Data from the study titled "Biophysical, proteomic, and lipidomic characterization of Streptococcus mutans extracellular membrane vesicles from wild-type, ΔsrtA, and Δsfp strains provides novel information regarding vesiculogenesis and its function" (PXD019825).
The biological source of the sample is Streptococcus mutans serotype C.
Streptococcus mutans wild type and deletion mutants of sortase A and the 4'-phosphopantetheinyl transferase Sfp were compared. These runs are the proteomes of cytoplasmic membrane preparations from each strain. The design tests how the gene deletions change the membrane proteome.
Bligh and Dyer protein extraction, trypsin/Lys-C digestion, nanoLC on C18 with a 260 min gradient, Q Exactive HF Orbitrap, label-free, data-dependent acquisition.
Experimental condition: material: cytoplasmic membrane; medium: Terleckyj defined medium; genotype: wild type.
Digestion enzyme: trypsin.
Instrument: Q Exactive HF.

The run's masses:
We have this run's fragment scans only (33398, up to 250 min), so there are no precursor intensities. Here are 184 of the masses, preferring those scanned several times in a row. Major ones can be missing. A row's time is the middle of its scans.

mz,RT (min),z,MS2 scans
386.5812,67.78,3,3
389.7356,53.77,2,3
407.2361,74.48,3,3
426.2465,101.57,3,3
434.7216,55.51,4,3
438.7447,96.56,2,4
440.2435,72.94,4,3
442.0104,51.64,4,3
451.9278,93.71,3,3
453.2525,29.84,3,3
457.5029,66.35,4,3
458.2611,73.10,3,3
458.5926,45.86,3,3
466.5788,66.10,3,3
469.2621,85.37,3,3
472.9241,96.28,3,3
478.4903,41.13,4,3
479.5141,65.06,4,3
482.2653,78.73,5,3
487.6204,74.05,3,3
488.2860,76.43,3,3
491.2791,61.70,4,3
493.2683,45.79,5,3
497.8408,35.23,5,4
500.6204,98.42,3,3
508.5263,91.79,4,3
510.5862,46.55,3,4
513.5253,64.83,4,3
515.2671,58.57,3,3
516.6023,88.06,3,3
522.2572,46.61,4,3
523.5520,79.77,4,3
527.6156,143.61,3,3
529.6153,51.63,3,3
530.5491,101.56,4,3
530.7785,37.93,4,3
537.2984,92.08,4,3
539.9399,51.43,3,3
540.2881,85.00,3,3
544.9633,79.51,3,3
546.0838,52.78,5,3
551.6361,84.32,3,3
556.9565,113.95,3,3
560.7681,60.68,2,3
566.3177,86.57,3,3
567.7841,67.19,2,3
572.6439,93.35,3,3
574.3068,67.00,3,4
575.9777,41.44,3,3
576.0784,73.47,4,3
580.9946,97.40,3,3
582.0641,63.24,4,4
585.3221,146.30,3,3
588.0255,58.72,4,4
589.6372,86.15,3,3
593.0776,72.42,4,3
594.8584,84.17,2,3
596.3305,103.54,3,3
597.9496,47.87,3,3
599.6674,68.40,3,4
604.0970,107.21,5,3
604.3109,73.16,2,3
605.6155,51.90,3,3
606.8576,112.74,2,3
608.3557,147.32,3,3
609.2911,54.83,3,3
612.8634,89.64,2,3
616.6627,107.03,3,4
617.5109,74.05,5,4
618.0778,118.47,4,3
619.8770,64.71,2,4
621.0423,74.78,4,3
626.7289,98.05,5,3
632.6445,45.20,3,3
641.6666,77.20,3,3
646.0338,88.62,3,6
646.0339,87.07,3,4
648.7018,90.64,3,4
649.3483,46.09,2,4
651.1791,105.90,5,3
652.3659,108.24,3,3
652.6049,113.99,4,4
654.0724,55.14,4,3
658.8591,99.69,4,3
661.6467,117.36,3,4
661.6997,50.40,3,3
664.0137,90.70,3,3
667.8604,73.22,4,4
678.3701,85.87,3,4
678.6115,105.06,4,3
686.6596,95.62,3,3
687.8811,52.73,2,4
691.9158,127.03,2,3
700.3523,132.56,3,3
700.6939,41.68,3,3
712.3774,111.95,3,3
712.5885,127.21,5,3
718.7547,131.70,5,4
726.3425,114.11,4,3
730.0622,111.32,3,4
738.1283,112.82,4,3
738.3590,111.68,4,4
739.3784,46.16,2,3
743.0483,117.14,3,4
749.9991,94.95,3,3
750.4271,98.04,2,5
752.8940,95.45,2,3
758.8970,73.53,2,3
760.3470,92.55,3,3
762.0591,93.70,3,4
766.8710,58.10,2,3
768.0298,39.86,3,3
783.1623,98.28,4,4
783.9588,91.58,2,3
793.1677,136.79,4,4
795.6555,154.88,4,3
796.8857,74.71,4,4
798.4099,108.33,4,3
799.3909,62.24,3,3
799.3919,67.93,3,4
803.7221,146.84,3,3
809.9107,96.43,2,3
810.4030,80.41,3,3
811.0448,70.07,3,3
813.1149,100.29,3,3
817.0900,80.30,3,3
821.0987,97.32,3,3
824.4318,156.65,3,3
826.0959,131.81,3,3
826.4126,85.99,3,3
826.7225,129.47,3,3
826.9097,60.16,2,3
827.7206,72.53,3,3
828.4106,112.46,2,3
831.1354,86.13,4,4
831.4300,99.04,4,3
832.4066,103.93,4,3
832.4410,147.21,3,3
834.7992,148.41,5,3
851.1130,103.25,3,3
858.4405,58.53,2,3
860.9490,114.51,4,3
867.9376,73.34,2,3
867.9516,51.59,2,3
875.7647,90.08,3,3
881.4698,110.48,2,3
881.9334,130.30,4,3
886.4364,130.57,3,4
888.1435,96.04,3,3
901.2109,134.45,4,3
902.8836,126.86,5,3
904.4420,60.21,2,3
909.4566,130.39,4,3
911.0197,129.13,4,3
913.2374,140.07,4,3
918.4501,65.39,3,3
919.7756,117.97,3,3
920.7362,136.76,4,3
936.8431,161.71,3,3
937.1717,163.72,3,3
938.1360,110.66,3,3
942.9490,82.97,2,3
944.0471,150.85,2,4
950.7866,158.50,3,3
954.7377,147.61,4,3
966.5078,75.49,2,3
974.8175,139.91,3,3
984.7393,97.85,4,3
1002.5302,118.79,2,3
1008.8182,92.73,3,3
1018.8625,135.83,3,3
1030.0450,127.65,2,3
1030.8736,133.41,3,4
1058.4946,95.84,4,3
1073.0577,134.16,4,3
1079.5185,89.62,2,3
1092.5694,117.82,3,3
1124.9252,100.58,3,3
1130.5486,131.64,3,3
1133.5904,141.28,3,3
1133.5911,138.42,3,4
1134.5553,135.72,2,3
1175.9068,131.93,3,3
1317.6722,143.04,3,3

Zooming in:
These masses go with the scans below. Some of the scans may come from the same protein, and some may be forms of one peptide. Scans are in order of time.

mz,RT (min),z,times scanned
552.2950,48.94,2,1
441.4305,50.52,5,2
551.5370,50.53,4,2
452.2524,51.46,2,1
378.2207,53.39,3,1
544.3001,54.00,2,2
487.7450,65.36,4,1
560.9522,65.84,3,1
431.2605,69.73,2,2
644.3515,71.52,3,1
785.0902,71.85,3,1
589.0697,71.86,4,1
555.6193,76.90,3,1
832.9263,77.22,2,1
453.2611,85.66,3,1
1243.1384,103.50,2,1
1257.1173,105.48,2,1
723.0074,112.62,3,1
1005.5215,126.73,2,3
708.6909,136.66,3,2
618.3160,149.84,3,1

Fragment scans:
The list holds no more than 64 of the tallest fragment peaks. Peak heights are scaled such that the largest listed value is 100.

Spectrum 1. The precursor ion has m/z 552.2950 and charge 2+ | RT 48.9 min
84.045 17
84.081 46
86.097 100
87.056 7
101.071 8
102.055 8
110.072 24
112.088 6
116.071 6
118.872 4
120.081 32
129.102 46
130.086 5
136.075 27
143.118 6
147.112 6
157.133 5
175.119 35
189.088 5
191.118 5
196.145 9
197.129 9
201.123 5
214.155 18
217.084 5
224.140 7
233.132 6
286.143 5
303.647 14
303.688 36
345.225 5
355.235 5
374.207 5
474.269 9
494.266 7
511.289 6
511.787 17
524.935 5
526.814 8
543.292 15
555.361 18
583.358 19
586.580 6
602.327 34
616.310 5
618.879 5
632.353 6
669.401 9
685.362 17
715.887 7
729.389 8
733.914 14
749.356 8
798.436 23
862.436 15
Matches:
1) QLLM(ox)GAGLER: near certain
Fragment matches: 84.045 -> immonium E-H2O, 86.097 -> immonium L/I, 101.071 -> a1, 102.055 -> immonium E, 112.088 -> immonium R-NH3, 175.119 -> y1, 214.155 -> a2, 224.140 -> b2-H2O, 355.235 -> b3, 474.269 -> y4, 543.292 -> parent-H2O++, 602.327 -> y6, 685.362 -> y7-CH4SO, 749.356 -> y7, 862.436 -> y8

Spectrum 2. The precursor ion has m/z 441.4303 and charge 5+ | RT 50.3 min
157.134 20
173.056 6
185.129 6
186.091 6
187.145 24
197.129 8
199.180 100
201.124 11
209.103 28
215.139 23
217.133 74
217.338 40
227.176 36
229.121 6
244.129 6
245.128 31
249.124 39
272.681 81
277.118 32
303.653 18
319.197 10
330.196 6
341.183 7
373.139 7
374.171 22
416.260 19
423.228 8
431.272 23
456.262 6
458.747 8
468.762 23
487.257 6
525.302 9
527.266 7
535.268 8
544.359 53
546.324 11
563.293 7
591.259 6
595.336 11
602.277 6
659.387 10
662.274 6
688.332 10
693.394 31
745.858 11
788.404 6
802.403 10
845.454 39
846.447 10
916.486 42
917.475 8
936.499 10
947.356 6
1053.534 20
Matches:
1) LLPFELDNHAHAGEDIRQK: near certain
Fragment matches: 199.180 -> a2, 201.124 -> internal-LD-CO, 209.103 -> internal-HA, 217.133 -> internal-PF-CO, 227.176 -> b2, 229.121 -> internal-LD, 245.128 -> internal-PF, 249.124 -> internal-FE-CO, 272.681 -> y4++, 277.118 -> internal-FE, 330.196 -> y5++, 373.139 -> internal-AGED, 374.171 -> internal-PFE, 423.228 -> y7++, 431.272 -> y3, 458.747 -> y8++, 487.257 -> internal-LPFE, 535.268 -> y14+++, 544.359 -> y4, 659.387 -> y5, 745.858 -> y13++, 802.403 -> y14++, 845.454 -> y7, 916.486 -> y8, 1053.534 -> y9

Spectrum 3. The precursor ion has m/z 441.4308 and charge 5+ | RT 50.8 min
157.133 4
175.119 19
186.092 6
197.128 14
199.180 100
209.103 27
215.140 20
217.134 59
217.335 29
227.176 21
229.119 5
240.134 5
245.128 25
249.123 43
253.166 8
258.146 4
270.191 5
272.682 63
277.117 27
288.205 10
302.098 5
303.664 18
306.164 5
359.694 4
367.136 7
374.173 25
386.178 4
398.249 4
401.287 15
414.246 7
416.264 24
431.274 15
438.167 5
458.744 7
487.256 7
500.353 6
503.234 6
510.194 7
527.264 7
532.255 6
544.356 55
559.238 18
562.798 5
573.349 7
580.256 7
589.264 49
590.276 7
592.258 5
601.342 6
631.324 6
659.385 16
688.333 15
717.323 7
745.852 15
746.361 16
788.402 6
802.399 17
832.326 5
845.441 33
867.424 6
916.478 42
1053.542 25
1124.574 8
The same precursor as scan 2. Shared peaks include that scan's y4++, y5, y7, y8, y8++, y9, y13++ and y14++.
Matches:
1) LLPFELDNHAHAGEDIRQK: near certain
Fragment matches: 199.180 -> a2, 209.103 -> internal-HA, 217.134 -> internal-PF-CO, 227.176 -> b2, 229.119 -> internal-LD, 245.128 -> internal-PF, 249.123 -> internal-FE-CO, 258.146 -> y2-NH3, 270.191 -> internal-IR, 272.682 -> y4++, 277.117 -> internal-FE, 302.098 -> internal-GED, 306.164 -> y8+++, 367.136 -> internal-DNH, 374.173 -> internal-PFE, 398.249 -> internal-IRQ, 414.246 -> y3-NH3, 431.274 -> y3, 458.744 -> y8++, 487.256 -> internal-LPFE, 544.356 -> y4, 562.798 -> y10++, 631.324 -> y11++, 659.385 -> y5, 688.333 -> y12++, 745.852 -> y13++, 802.399 -> y14++, 845.441 -> y7, 916.478 -> y8, 1053.542 -> y9, 1124.574 -> y10

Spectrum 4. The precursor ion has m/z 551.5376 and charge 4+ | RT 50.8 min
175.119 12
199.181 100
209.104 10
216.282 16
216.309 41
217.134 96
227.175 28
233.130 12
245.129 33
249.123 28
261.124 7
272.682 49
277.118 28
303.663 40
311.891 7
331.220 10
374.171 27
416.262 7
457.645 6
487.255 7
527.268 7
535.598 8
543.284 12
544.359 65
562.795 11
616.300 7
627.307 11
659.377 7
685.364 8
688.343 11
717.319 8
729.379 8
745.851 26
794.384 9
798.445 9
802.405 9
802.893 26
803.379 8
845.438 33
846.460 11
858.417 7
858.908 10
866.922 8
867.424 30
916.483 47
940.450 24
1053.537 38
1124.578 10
Same neutral mass as scan 3, in a different charge state and at about the same time. The peaks in common include that scan's y7, y8, y9, y10, y10++, y12++, y13++ and y14++.
Matches:
1) LLPFELDNHAHAGEDIRQK: near certain
Fragment matches: 199.181 -> a2, 209.104 -> internal-HA, 217.134 -> internal-PF-CO, 227.175 -> b2, 245.129 -> internal-PF, 249.123 -> internal-FE-CO, 272.682 -> y4++, 277.118 -> internal-FE, 374.171 -> internal-PFE, 487.255 -> internal-LPFE, 527.268 -> y9++, 544.359 -> y4, 562.795 -> y10++, 627.307 -> y16+++, 659.377 -> y5, 688.343 -> y12++, 745.851 -> y13++, 802.405 -> y14++, 845.438 -> y7, 858.417 -> y15-NH3++, 866.922 -> y15++, 916.483 -> y8, 940.450 -> y16++, 1053.537 -> y9, 1124.578 -> y10

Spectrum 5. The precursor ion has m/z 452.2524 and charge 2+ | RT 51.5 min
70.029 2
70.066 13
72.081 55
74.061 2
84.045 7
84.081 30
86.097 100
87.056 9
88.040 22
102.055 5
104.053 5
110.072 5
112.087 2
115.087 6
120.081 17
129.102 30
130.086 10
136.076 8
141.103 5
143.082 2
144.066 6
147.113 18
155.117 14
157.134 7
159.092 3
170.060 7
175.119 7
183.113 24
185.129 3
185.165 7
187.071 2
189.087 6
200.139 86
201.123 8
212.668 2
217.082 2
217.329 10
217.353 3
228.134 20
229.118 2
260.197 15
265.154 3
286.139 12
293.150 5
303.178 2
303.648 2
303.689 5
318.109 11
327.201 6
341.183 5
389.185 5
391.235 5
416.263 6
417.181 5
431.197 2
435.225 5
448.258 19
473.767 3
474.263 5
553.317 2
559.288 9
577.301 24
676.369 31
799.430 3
Matches:
1) NLVEGMLK: near certain
Fragment matches: 72.081 -> immonium V, 84.045 -> immonium E-H2O, 84.081 -> immonium K-NH3, 86.097 -> immonium L/I, 87.056 -> a1, 102.055 -> immonium E, 104.053 -> immonium M, 129.102 -> y1-H2O, 130.086 -> y1-NH3, 147.113 -> y1, 187.071 -> internal-EG, 200.139 -> a2, 201.123 -> internal-VE-CO, 228.134 -> b2, 229.118 -> internal-VE, 260.197 -> y2, 286.139 -> internal-VEG, 318.109 -> internal-EGM, 327.201 -> b3, 391.235 -> y3, 417.181 -> internal-VEGM, 431.197 -> internal-EGML, 448.258 -> y4, 559.288 -> y5-H2O, 577.301 -> y5, 676.369 -> y6

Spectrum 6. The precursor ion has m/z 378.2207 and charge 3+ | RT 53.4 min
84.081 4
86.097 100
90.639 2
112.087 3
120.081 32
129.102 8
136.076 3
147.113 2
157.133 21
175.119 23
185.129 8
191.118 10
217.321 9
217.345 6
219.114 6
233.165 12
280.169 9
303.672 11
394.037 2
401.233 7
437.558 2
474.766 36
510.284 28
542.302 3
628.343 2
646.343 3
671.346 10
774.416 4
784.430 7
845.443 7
Matches:
1) LAFIELRDR: near certain
Fragment matches: 86.097 -> immonium L/I, 112.087 -> immonium R-NH3, 120.081 -> immonium F, 157.133 -> a2, 175.119 -> y1, 185.129 -> b2, 191.118 -> internal-AF-CO, 219.114 -> internal-AF, 280.169 -> y4++, 401.233 -> y6++, 474.766 -> y7++, 510.284 -> y8++, 542.302 -> y4-NH3, 671.346 -> y5-NH3, 784.430 -> y6-NH3

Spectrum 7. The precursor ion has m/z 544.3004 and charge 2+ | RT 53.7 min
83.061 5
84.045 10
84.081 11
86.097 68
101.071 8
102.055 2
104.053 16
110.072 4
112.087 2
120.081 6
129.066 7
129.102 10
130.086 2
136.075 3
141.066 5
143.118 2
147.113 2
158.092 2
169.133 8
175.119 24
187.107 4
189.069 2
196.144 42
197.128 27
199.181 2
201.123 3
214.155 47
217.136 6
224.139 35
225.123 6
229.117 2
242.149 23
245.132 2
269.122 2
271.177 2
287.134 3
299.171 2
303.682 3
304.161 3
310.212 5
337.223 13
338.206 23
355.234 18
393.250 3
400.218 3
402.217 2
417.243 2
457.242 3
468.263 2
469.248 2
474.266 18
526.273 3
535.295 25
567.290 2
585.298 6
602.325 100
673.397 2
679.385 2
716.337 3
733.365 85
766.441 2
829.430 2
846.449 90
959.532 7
Relative to scan 1, the neutral mass is about 15.99 Da lighter. Recurring here: that scan's b3, y1, y4 and y6. Moved by the same mass: scan 1's y7 to 733.365, y8 to 846.449.
Matches:
1) QLLMGAGLER: near certain
Fragment matches: 84.045 -> immonium E-H2O, 86.097 -> immonium L/I, 101.071 -> a1, 102.055 -> immonium E, 104.053 -> immonium M, 112.087 -> immonium R-NH3, 129.066 -> internal-GA, 158.092 -> y1-NH3, 175.119 -> y1, 189.069 -> internal-MG, 214.155 -> a2, 217.136 -> internal-LM-CO, 224.139 -> b2-H2O, 225.123 -> b2-NH3, 242.149 -> b2, 245.132 -> internal-LM, 287.134 -> y2-NH3, 299.171 -> internal-GAGL, 304.161 -> y2, 337.223 -> b3-H2O, 338.206 -> b3-NH3, 355.234 -> b3, 400.218 -> y3-NH3, 417.243 -> y3, 457.242 -> y4-NH3, 468.263 -> b4-H2O, 469.248 -> b4-NH3, 474.266 -> y4, 526.273 -> b5-NH3, 535.295 -> parent-H2O++, 585.298 -> y6-NH3, 602.325 -> y6, 716.337 -> y7-NH3, 733.365 -> y7, 829.430 -> y8-NH3, 846.449 -> y8, 959.532 -> y9

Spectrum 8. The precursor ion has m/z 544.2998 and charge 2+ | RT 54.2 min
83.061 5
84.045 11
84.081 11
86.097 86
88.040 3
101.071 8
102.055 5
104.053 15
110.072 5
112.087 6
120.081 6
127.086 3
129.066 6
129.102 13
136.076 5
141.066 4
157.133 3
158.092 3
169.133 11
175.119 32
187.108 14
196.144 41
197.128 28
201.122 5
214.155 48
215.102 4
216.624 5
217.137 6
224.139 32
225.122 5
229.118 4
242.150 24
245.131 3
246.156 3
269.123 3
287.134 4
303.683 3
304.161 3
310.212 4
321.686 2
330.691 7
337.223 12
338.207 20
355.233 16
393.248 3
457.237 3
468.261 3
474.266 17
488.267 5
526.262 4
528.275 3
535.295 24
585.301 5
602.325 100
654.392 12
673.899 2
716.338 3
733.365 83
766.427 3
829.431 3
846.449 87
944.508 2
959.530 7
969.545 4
The same precursor as scan 7. Shared peaks include scan 7's b3, y1, y2, y4, y6, y7, y8 and y9.
Matches:
1) QLLMGAGLER: near certain
Fragment matches: 84.045 -> immonium E-H2O, 86.097 -> immonium L/I, 101.071 -> a1, 102.055 -> immonium E, 104.053 -> immonium M, 112.087 -> immonium R-NH3, 129.066 -> internal-GA, 158.092 -> y1-NH3, 175.119 -> y1, 214.155 -> a2, 217.137 -> internal-LM-CO, 224.139 -> b2-H2O, 225.122 -> b2-NH3, 242.150 -> b2, 245.131 -> internal-LM, 287.134 -> y2-NH3, 304.161 -> y2, 337.223 -> b3-H2O, 338.207 -> b3-NH3, 355.233 -> b3, 457.237 -> y4-NH3, 468.261 -> b4-H2O, 474.266 -> y4, 528.275 -> y5-NH3, 535.295 -> parent-H2O++, 585.301 -> y6-NH3, 602.325 -> y6, 716.338 -> y7-NH3, 733.365 -> y7, 766.427 -> b8-H2O, 846.449 -> y8, 959.530 -> y9

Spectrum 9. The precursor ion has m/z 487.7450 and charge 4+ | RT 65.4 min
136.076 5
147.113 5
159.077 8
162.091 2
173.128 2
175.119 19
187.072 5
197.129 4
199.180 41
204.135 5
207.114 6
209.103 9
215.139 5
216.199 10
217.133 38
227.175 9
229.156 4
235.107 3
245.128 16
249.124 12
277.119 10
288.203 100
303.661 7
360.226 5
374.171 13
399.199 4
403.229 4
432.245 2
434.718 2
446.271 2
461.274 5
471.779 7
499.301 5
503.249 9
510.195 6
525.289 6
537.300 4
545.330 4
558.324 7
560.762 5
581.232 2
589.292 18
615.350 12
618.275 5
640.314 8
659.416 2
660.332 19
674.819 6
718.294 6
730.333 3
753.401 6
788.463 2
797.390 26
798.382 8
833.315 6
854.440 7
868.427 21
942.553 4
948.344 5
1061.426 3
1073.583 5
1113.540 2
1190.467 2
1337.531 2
Compared with scan 2, the neutral mass is about 255.16 Da lighter. Shared peaks include scan 2's b2. Moved by the same mass, divided by the ion's charge: scan 2's y13++ to 618.275 (y11++ here), y14++ to 674.819 (y12++ here).
Matches:
1) LLPFELDN(deam)HAHAGEDIR: near certain
Fragment matches: 159.077 -> internal-GE-CO, 175.119 -> y1, 187.072 -> internal-GE, 199.180 -> a2, 209.103 -> internal-HA, 217.133 -> internal-PF-CO, 227.175 -> b2, 245.128 -> internal-PF, 249.124 -> internal-FE-CO, 277.119 -> internal-FE, 288.203 -> y2, 374.171 -> y10+++, 399.199 -> y7++, 403.229 -> y3, 434.718 -> y8++, 503.249 -> y9++, 560.762 -> y10++, 589.292 -> y5, 618.275 -> y11++, 660.332 -> y6, 674.819 -> y12++, 730.333 -> y13-H2O++, 797.390 -> y7, 868.427 -> y8

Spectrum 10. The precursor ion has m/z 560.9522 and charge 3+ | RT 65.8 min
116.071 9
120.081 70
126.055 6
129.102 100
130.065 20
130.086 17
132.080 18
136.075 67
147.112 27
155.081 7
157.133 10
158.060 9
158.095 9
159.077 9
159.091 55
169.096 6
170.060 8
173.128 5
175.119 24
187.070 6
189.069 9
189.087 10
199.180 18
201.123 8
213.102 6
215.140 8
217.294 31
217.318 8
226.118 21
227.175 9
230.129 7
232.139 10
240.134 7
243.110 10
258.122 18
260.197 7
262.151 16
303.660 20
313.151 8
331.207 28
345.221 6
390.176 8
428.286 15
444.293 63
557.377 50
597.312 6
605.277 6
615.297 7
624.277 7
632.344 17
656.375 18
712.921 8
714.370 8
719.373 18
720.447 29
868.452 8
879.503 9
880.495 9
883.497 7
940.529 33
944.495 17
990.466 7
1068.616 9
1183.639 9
Matches:
1) NQFYALPQSPQM(ox)LK: near certain
Fragment matches: 120.081 -> immonium F, 129.102 -> y1-H2O, 130.086 -> y1-NH3, 136.075 -> immonium Y, 147.112 -> y1, 243.110 -> b2, 260.197 -> y2, 313.151 -> internal-PQS, 390.176 -> b3, 624.277 -> b5, 632.344 -> y5, 719.373 -> y6, 944.495 -> y8
Further peaks fit a co-eluting peptide: WAIKDKGYYLIVGR/3 at m/z 561.32, with 175.119 -> y1, 232.139 -> y2, 258.122 -> b2, 331.207 -> y3, 444.293 -> y4, 557.377 -> y5, 940.529 -> y8, 1068.616 -> y9

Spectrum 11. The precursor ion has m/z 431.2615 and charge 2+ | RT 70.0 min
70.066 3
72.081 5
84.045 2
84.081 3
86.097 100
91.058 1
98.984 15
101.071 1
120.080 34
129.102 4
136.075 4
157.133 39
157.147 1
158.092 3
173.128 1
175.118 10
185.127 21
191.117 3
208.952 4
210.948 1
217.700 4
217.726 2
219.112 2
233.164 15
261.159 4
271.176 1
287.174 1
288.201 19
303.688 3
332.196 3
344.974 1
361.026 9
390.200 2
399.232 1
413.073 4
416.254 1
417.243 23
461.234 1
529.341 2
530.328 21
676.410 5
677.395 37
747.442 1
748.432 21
Matches:
1) LAFIELR: near certain
Fragment matches: 84.045 -> immonium E-H2O, 86.097 -> immonium L/I, 120.080 -> immonium F, 157.133 -> a2, 158.092 -> y1-NH3, 175.118 -> y1, 185.127 -> b2, 191.117 -> internal-AF-CO, 219.112 -> internal-AF, 233.164 -> internal-FI-CO, 261.159 -> internal-FI, 271.176 -> y2-NH3, 288.201 -> y2, 332.196 -> b3, 390.200 -> internal-FIE, 399.232 -> y3-H2O, 417.243 -> y3, 461.234 -> internal-AFIE, 530.328 -> y4, 677.395 -> y5, 748.432 -> y6

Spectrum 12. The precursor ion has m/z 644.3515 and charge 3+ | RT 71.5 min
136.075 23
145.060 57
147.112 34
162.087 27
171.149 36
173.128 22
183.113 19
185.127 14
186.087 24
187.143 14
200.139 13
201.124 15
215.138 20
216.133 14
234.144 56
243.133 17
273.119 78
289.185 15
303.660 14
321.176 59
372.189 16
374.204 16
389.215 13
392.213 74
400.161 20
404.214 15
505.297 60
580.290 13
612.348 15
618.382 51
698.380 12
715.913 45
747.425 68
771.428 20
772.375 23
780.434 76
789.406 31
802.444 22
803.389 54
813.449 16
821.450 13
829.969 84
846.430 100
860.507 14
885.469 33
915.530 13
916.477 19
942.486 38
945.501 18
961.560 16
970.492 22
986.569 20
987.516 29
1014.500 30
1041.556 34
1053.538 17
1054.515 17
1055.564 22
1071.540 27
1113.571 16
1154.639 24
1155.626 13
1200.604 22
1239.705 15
Matches:
1) SGQVELRAETIEIIASSK: near certain
Fragment matches: 145.060 -> b2, 147.112 -> y1, 185.127 -> internal-IA, 186.087 -> internal-GQ, 187.143 -> internal-TI-CO, 215.138 -> internal-TI, 216.133 -> y2-H2O, 234.144 -> y2, 243.133 -> internal-EL, 273.119 -> b3, 321.176 -> y3, 372.189 -> b4, 374.204 -> y4-H2O, 392.213 -> y4, 505.297 -> y5, 618.382 -> y6, 715.913 -> y13++, 747.425 -> y7, 771.428 -> y14-H2O++, 780.434 -> y14++, 821.450 -> y15-NH3++, 829.969 -> y15++, 860.507 -> y8, 961.560 -> y9, 970.492 -> b9, 1053.538 -> b10-H2O, 1054.515 -> b10-NH3, 1071.540 -> b10
Further peaks fit a co-eluting peptide: DFKPDTVIAVGGGSALDAAK/3 at m/z 644.68, with 289.185 -> y3, 404.214 -> y4, 789.406 -> y9, 803.389 -> b7, 846.430 -> y10, 916.477 -> b8, 945.501 -> y11, 987.516 -> b9

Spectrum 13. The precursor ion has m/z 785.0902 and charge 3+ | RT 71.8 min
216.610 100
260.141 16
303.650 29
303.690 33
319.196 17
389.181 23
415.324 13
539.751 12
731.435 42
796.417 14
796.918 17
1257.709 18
Matches:
1) MKELFIGNYGLEQVGQKVTAK: very likely
Fragment matches: 260.141 -> b2, 319.196 -> y3, 389.181 -> b3, 731.435 -> y7, 796.417 -> y15++, 796.918 -> y15++ isotope, 1257.709 -> y12

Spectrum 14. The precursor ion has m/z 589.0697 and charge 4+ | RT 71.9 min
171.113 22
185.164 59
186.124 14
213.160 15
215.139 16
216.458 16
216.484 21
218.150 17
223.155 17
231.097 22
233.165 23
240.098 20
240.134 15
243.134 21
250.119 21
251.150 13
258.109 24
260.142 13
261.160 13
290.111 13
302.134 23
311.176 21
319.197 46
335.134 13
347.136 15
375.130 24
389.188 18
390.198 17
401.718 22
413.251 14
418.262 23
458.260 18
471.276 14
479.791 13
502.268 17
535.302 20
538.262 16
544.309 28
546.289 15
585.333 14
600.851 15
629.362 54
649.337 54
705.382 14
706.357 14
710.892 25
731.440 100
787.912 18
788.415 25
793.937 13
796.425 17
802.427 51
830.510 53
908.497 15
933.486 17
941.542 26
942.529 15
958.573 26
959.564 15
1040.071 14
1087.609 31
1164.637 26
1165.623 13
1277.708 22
The same neutral mass as scan 13, in a different charge state and at about the same time. Recurring here: that scan's b2, b3, y3, y7 and y15++.
Matches:
1) MKELFIGNYGLEQVGQKVTAK: near certain
Fragment matches: 171.113 -> internal-IG, 215.139 -> internal-EL-CO, 218.150 -> y2, 233.165 -> internal-LF-CO, 240.098 -> internal-EQ-H2O, 243.134 -> internal-EL, 258.109 -> internal-EQ, 260.142 -> b2, 261.160 -> internal-LF, 319.197 -> y3, 335.134 -> internal-GNY, 389.188 -> b3, 413.251 -> internal-VGQK, 418.262 -> y4, 471.276 -> y9-NH3++, 479.791 -> y9++, 502.268 -> b4, 535.302 -> y10-H2O++, 544.309 -> y10++, 600.851 -> y11++, 629.362 -> y12++, 649.337 -> b5, 710.892 -> y13++, 731.440 -> y7, 787.912 -> y15-NH3++, 788.415 -> y15-NH3++ isotope, 796.425 -> y15++, 830.510 -> y8, 933.486 -> b8, 941.542 -> y9-NH3, 958.573 -> y9, 1087.609 -> y10

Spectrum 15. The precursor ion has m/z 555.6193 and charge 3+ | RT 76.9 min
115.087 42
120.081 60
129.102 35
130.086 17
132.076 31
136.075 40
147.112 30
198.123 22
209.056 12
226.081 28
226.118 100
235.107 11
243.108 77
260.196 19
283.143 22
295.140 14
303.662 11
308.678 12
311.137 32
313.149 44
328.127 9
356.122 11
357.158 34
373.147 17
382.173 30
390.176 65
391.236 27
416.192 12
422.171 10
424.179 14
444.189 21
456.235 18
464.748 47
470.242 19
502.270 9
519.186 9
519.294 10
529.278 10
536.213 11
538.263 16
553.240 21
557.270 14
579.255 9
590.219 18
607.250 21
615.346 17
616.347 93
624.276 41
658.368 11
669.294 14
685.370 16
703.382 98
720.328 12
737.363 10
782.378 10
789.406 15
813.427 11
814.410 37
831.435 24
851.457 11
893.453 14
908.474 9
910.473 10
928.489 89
Against scan 10, the neutral mass is about 16.00 Da lighter. Recurring here: that scan's b2, b3, b5, y1 and y2. Shifted by that mass: that scan's y5 to 616.347, y6 to 703.382, y8 to 928.489.
Matches:
1) NQFYALPQSPQMLK: near certain
Fragment matches: 120.081 -> immonium F, 129.102 -> y1-H2O, 130.086 -> y1-NH3, 136.075 -> immonium Y, 147.112 -> y1, 198.123 -> internal-PQ-CO, 226.081 -> b2-NH3, 226.118 -> internal-PQ, 235.107 -> internal-YA, 243.108 -> b2, 260.196 -> y2, 283.143 -> internal-FY-CO, 295.140 -> internal-PQS-H2O, 308.678 -> y5++, 311.137 -> internal-FY, 313.149 -> internal-PQS, 357.158 -> internal-PQM, 373.147 -> b3-NH3, 382.173 -> internal-FYA, 390.176 -> b3, 391.236 -> y3, 444.189 -> internal-SPQM, 456.235 -> y8-NH3++, 464.748 -> y8++, 470.242 -> internal-PQML, 502.270 -> y4-NH3, 519.294 -> y4, 536.213 -> b4-NH3, 538.263 -> internal-PQSPQ, 553.240 -> b4, 607.250 -> b5-NH3, 616.347 -> y5, 624.276 -> b5, 685.370 -> y6-H2O, 703.382 -> y6, 720.328 -> b6-NH3, 737.363 -> b6, 813.427 -> y7-H2O, 814.410 -> y7-NH3, 831.435 -> y7, 910.473 -> y8-H2O, 928.489 -> y8

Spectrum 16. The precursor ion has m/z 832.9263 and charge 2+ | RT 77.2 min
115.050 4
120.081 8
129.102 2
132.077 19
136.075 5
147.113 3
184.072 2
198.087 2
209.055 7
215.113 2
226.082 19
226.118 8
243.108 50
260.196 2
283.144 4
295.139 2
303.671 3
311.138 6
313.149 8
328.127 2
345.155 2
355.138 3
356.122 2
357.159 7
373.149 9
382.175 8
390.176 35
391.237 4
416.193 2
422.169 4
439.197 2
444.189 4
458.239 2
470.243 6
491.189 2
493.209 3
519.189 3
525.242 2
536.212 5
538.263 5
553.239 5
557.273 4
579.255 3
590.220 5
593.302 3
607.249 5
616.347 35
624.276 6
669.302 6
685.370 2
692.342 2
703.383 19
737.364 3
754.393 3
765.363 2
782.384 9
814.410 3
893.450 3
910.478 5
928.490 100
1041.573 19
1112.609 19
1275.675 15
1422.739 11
The same neutral mass as scan 15, in a different charge state and at about the same time. The peaks in common include scan 15's b5, b6, y1, y2, y3, y5, y6 and y8.
Matches:
1) NQFYALPQSPQMLK: near certain
Fragment matches: 120.081 -> immonium F, 129.102 -> y1-H2O, 136.075 -> immonium Y, 147.113 -> y1, 215.113 -> a2, 226.082 -> b2-NH3, 226.118 -> internal-PQ, 243.108 -> b2, 260.196 -> y2, 283.144 -> internal-FY-CO, 295.139 -> internal-PQS-H2O, 311.138 -> internal-FY, 313.149 -> internal-PQS, 357.159 -> internal-PQM, 373.149 -> b3-NH3, 382.175 -> internal-FYA, 390.176 -> b3, 391.237 -> y3, 439.197 -> internal-QFY, 444.189 -> internal-SPQM, 470.243 -> internal-PQML, 525.242 -> a4, 536.212 -> b4-NH3, 538.263 -> internal-PQSPQ, 553.239 -> b4, 607.249 -> b5-NH3, 616.347 -> y5, 624.276 -> b5, 669.302 -> internal-PQSPQM, 685.370 -> y6-H2O, 703.383 -> y6, 737.364 -> b6, 814.410 -> y7-NH3, 910.478 -> y8-H2O, 928.490 -> y8, 1041.573 -> y9, 1112.609 -> y10, 1275.675 -> y11, 1422.739 -> y12

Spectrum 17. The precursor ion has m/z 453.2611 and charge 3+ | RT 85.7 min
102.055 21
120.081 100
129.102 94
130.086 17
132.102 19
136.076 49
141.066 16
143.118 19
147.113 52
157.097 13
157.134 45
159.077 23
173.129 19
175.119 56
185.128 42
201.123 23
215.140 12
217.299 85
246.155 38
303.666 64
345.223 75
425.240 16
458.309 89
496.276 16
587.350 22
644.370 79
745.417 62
Matches:
1) ESILAVTGEIVAR: near certain
Fragment matches: 102.055 -> a1, 141.066 -> internal-TG-H2O, 157.134 -> internal-LA-CO, 159.077 -> internal-TG, 173.129 -> internal-SI-CO, 175.119 -> y1, 185.128 -> internal-LA, 201.123 -> internal-SI, 246.155 -> y2, 345.223 -> y3, 425.240 -> b4-H2O, 458.309 -> y4, 496.276 -> b5-H2O, 587.350 -> y5, 644.370 -> y6, 745.417 -> y7

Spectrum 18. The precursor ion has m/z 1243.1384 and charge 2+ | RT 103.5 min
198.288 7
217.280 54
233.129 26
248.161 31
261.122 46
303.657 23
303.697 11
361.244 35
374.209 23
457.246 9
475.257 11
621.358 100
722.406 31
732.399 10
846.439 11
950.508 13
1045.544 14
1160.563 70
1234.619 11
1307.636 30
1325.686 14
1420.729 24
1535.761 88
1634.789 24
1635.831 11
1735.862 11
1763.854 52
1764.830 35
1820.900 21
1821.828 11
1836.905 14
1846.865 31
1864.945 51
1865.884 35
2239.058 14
Matches:
1) AIRDYLNQADFIDVETPYLTK: near certain
Fragment matches: 233.129 -> internal-PY-CO, 248.161 -> y2, 261.122 -> internal-PY, 361.244 -> y3, 374.209 -> internal-PYL, 475.257 -> internal-FIDV, 621.358 -> y5, 722.406 -> y6, 732.399 -> b6, 846.439 -> b7, 950.508 -> y8, 1045.544 -> b9, 1160.563 -> b10, 1234.619 -> parent-NH3++, 1307.636 -> b11, 1325.686 -> y11, 1420.729 -> b12, 1535.761 -> b13, 1634.789 -> b14, 1735.862 -> y15-H2O, 1763.854 -> b15, 1846.865 -> b16-H2O

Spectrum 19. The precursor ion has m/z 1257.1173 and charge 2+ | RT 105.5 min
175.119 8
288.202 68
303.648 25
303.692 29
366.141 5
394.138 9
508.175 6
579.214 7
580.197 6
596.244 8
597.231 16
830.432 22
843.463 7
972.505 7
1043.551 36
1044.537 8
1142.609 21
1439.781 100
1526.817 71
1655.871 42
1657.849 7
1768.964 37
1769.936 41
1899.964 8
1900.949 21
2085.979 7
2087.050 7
Matches:
1) NGQGADAMLESPSLVAEQQLADLR: very likely
Fragment matches: 175.119 -> y1, 288.202 -> y2, 596.244 -> b7-H2O, 597.231 -> b7-NH3, 843.463 -> y7, 972.505 -> y8, 1043.551 -> y9, 1142.609 -> y10, 1439.781 -> y13, 1526.817 -> y14, 1655.871 -> y15, 1768.964 -> y16, 1899.964 -> y17

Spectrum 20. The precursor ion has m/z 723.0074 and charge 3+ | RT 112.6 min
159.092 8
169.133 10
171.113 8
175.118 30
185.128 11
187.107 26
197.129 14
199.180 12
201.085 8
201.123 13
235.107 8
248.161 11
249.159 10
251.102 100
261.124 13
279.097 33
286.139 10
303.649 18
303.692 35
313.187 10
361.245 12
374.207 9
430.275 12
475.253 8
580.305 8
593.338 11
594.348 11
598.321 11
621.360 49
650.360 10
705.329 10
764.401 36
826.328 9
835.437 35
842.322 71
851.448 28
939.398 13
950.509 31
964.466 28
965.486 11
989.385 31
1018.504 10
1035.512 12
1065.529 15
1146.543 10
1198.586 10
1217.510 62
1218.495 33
Compared with scan 18, the neutral mass is about 318.26 Da lighter. Recurring here: that scan's y2, y3, y5 and y8. Moved by the same mass: that scan's b11 to 989.385 (b8 here), b13 to 1217.510 (b10 here).
Matches:
1) DYLNQADFIDVETPYLTK + a sodium ion in place of a proton (+21.982 Da) (site open): very likely
Fragment matches: 248.161 -> y2, 251.102 -> a2, 261.124 -> internal-PY, 279.097 -> b2, 361.245 -> y3, 374.207 -> internal-PYL, 475.253 -> internal-FIDV, 621.360 -> y5, 705.329 -> b6, 842.322 -> b7, 851.448 -> y7, 950.509 -> y8, 989.385 -> b8, 1065.529 -> y9, 1217.510 -> b10

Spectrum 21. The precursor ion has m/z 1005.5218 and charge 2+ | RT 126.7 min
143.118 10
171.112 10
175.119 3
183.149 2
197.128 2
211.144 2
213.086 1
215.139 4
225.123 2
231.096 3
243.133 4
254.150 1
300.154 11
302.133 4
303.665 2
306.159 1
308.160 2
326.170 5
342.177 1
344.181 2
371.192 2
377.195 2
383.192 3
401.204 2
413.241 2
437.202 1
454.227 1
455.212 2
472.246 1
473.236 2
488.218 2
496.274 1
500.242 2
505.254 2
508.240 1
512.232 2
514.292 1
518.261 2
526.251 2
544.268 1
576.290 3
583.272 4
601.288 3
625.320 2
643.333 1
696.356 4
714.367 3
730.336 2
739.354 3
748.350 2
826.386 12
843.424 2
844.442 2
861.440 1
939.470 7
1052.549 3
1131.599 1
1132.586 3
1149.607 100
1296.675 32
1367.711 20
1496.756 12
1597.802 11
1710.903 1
Matches:
1) GIELTEAFPIISYAQAMR: near certain
Fragment matches: 143.118 -> a2, 171.112 -> b2, 175.119 -> y1, 183.149 -> internal-PI-CO, 197.128 -> internal-LT-H2O, 211.144 -> internal-PI, 213.086 -> internal-TE-H2O, 215.139 -> internal-LT, 225.123 -> internal-IE-H2O, 231.096 -> internal-TE, 243.133 -> internal-IE, 300.154 -> b3, 302.133 -> internal-TEA, 306.159 -> y2, 326.170 -> internal-ELT-H2O, 344.181 -> internal-ELT, 377.195 -> y3, 413.241 -> b4, 496.274 -> b5-H2O, 505.254 -> y4, 514.292 -> b5, 576.290 -> y5, 625.320 -> b6-H2O, 643.333 -> b6, 696.356 -> b7-H2O, 714.367 -> b7, 739.354 -> y6, 826.386 -> y7, 843.424 -> b8-H2O, 861.440 -> b8, 939.470 -> y8, 1052.549 -> y9, 1131.599 -> y10-H2O, 1132.586 -> y10-NH3, 1149.607 -> y10, 1296.675 -> y11, 1367.711 -> y12, 1496.756 -> y13, 1597.802 -> y14

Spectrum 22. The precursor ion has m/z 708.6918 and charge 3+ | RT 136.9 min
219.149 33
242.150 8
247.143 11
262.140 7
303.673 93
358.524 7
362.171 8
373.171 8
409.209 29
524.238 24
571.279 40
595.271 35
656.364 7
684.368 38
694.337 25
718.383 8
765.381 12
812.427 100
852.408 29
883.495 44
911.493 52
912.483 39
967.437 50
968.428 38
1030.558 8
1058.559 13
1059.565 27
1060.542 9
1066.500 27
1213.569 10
Matches:
1) DREGLLQVFVDSAVADFDK: near certain
Fragment matches: 219.149 -> internal-VF-CO, 242.150 -> internal-LQ, 247.143 -> internal-VF, 262.140 -> y2, 362.171 -> internal-FVD, 373.171 -> internal-VDSA, 409.209 -> y3, 524.238 -> y4, 571.279 -> b5, 595.271 -> y5, 684.368 -> b6, 694.337 -> y6, 765.381 -> y7, 812.427 -> b7, 852.408 -> y8, 883.495 -> a8, 911.493 -> b8, 967.437 -> y9, 1058.559 -> b9, 1066.500 -> y10, 1213.569 -> y11

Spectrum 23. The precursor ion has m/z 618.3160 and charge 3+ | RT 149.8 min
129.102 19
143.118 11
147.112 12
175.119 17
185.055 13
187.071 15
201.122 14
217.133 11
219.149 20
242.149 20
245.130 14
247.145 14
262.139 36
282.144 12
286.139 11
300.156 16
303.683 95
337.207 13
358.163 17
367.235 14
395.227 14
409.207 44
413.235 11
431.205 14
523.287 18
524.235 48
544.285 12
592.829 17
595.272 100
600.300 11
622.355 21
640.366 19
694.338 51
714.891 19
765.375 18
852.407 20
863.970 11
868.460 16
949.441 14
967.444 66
Relative to scan 22, the neutral mass is about 271.13 Da lighter. Shared peaks include that scan's y2, y3, y4, y5, y6, y7, y8 and y9. Shifted by that mass: that scan's b5 to 300.156 (b3 here), b6 to 413.235 (b4 here), b8 to 640.366 (b6 here).
Matches:
1) EGLLQVFVDSAVADFDK: near certain
Fragment matches: 129.102 -> y1-H2O, 147.112 -> y1, 187.071 -> b2, 219.149 -> internal-VF-CO, 242.149 -> internal-LQ, 247.145 -> internal-VF, 262.139 -> y2, 282.144 -> b3-H2O, 286.139 -> internal-VAD, 300.156 -> b3, 395.227 -> b4-H2O, 409.207 -> y3, 413.235 -> b4, 523.287 -> b5-H2O, 524.235 -> y4, 595.272 -> y5, 622.355 -> b6-H2O, 640.366 -> b6, 694.338 -> y6, 765.375 -> y7, 852.407 -> y8, 967.444 -> y9

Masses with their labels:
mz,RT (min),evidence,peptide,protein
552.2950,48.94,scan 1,QLLM(ox)GAGLER,aspS1
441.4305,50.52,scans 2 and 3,LLPFELDNHAHAGEDIRQK,aspS1
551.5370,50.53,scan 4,LLPFELDNHAHAGEDIRQK,aspS1
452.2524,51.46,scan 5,NLVEGMLK,aspS1
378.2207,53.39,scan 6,LAFIELRDR,aspS1
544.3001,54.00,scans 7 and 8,QLLMGAGLER,aspS1
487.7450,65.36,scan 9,LLPFELDN(deam)HAHAGEDIR,aspS1
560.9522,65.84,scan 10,NQFYALPQSPQM(ox)LK,aspS1
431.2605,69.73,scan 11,LAFIELR,aspS1
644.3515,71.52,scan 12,SGQVELRAETIEIIASSK,aspS1
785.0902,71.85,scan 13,MKELFIGNYGLEQVGQKVTAK,aspS1
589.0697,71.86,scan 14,MKELFIGNYGLEQVGQKVTAK,aspS1
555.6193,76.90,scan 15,NQFYALPQSPQMLK,aspS1
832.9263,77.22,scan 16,NQFYALPQSPQMLK,aspS1
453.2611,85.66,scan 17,ESILAVTGEIVAR,aspS1
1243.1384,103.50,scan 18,AIRDYLNQADFIDVETPYLTK,aspS1
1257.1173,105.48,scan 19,NGQGADAMLESPSLVAEQQLADLR,a variant or close relative of aspS1
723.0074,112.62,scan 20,DYLNQADFIDVETPYLTK with a sodium ion in place of a proton (+21.982 Da) (unlocalised),aspS1
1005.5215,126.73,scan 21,GIELTEAFPIISYAQAMR,aspS1
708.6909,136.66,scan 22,DREGLLQVFVDSAVADFDK,aspS1
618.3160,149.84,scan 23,EGLLQVFVDSAVADFDK,aspS1

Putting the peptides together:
- Scans 1, 2, 3, 4, 5, 6, 7, 8, 9, 10, 11, 12, 13, 14, 15, 16, 17, 18, 19, 20, 21, 22 and 23: 16 peptides of Aspartate--tRNA(Asp/Asn) ligase (aspS1, Q8DSG3) or of its close relatives.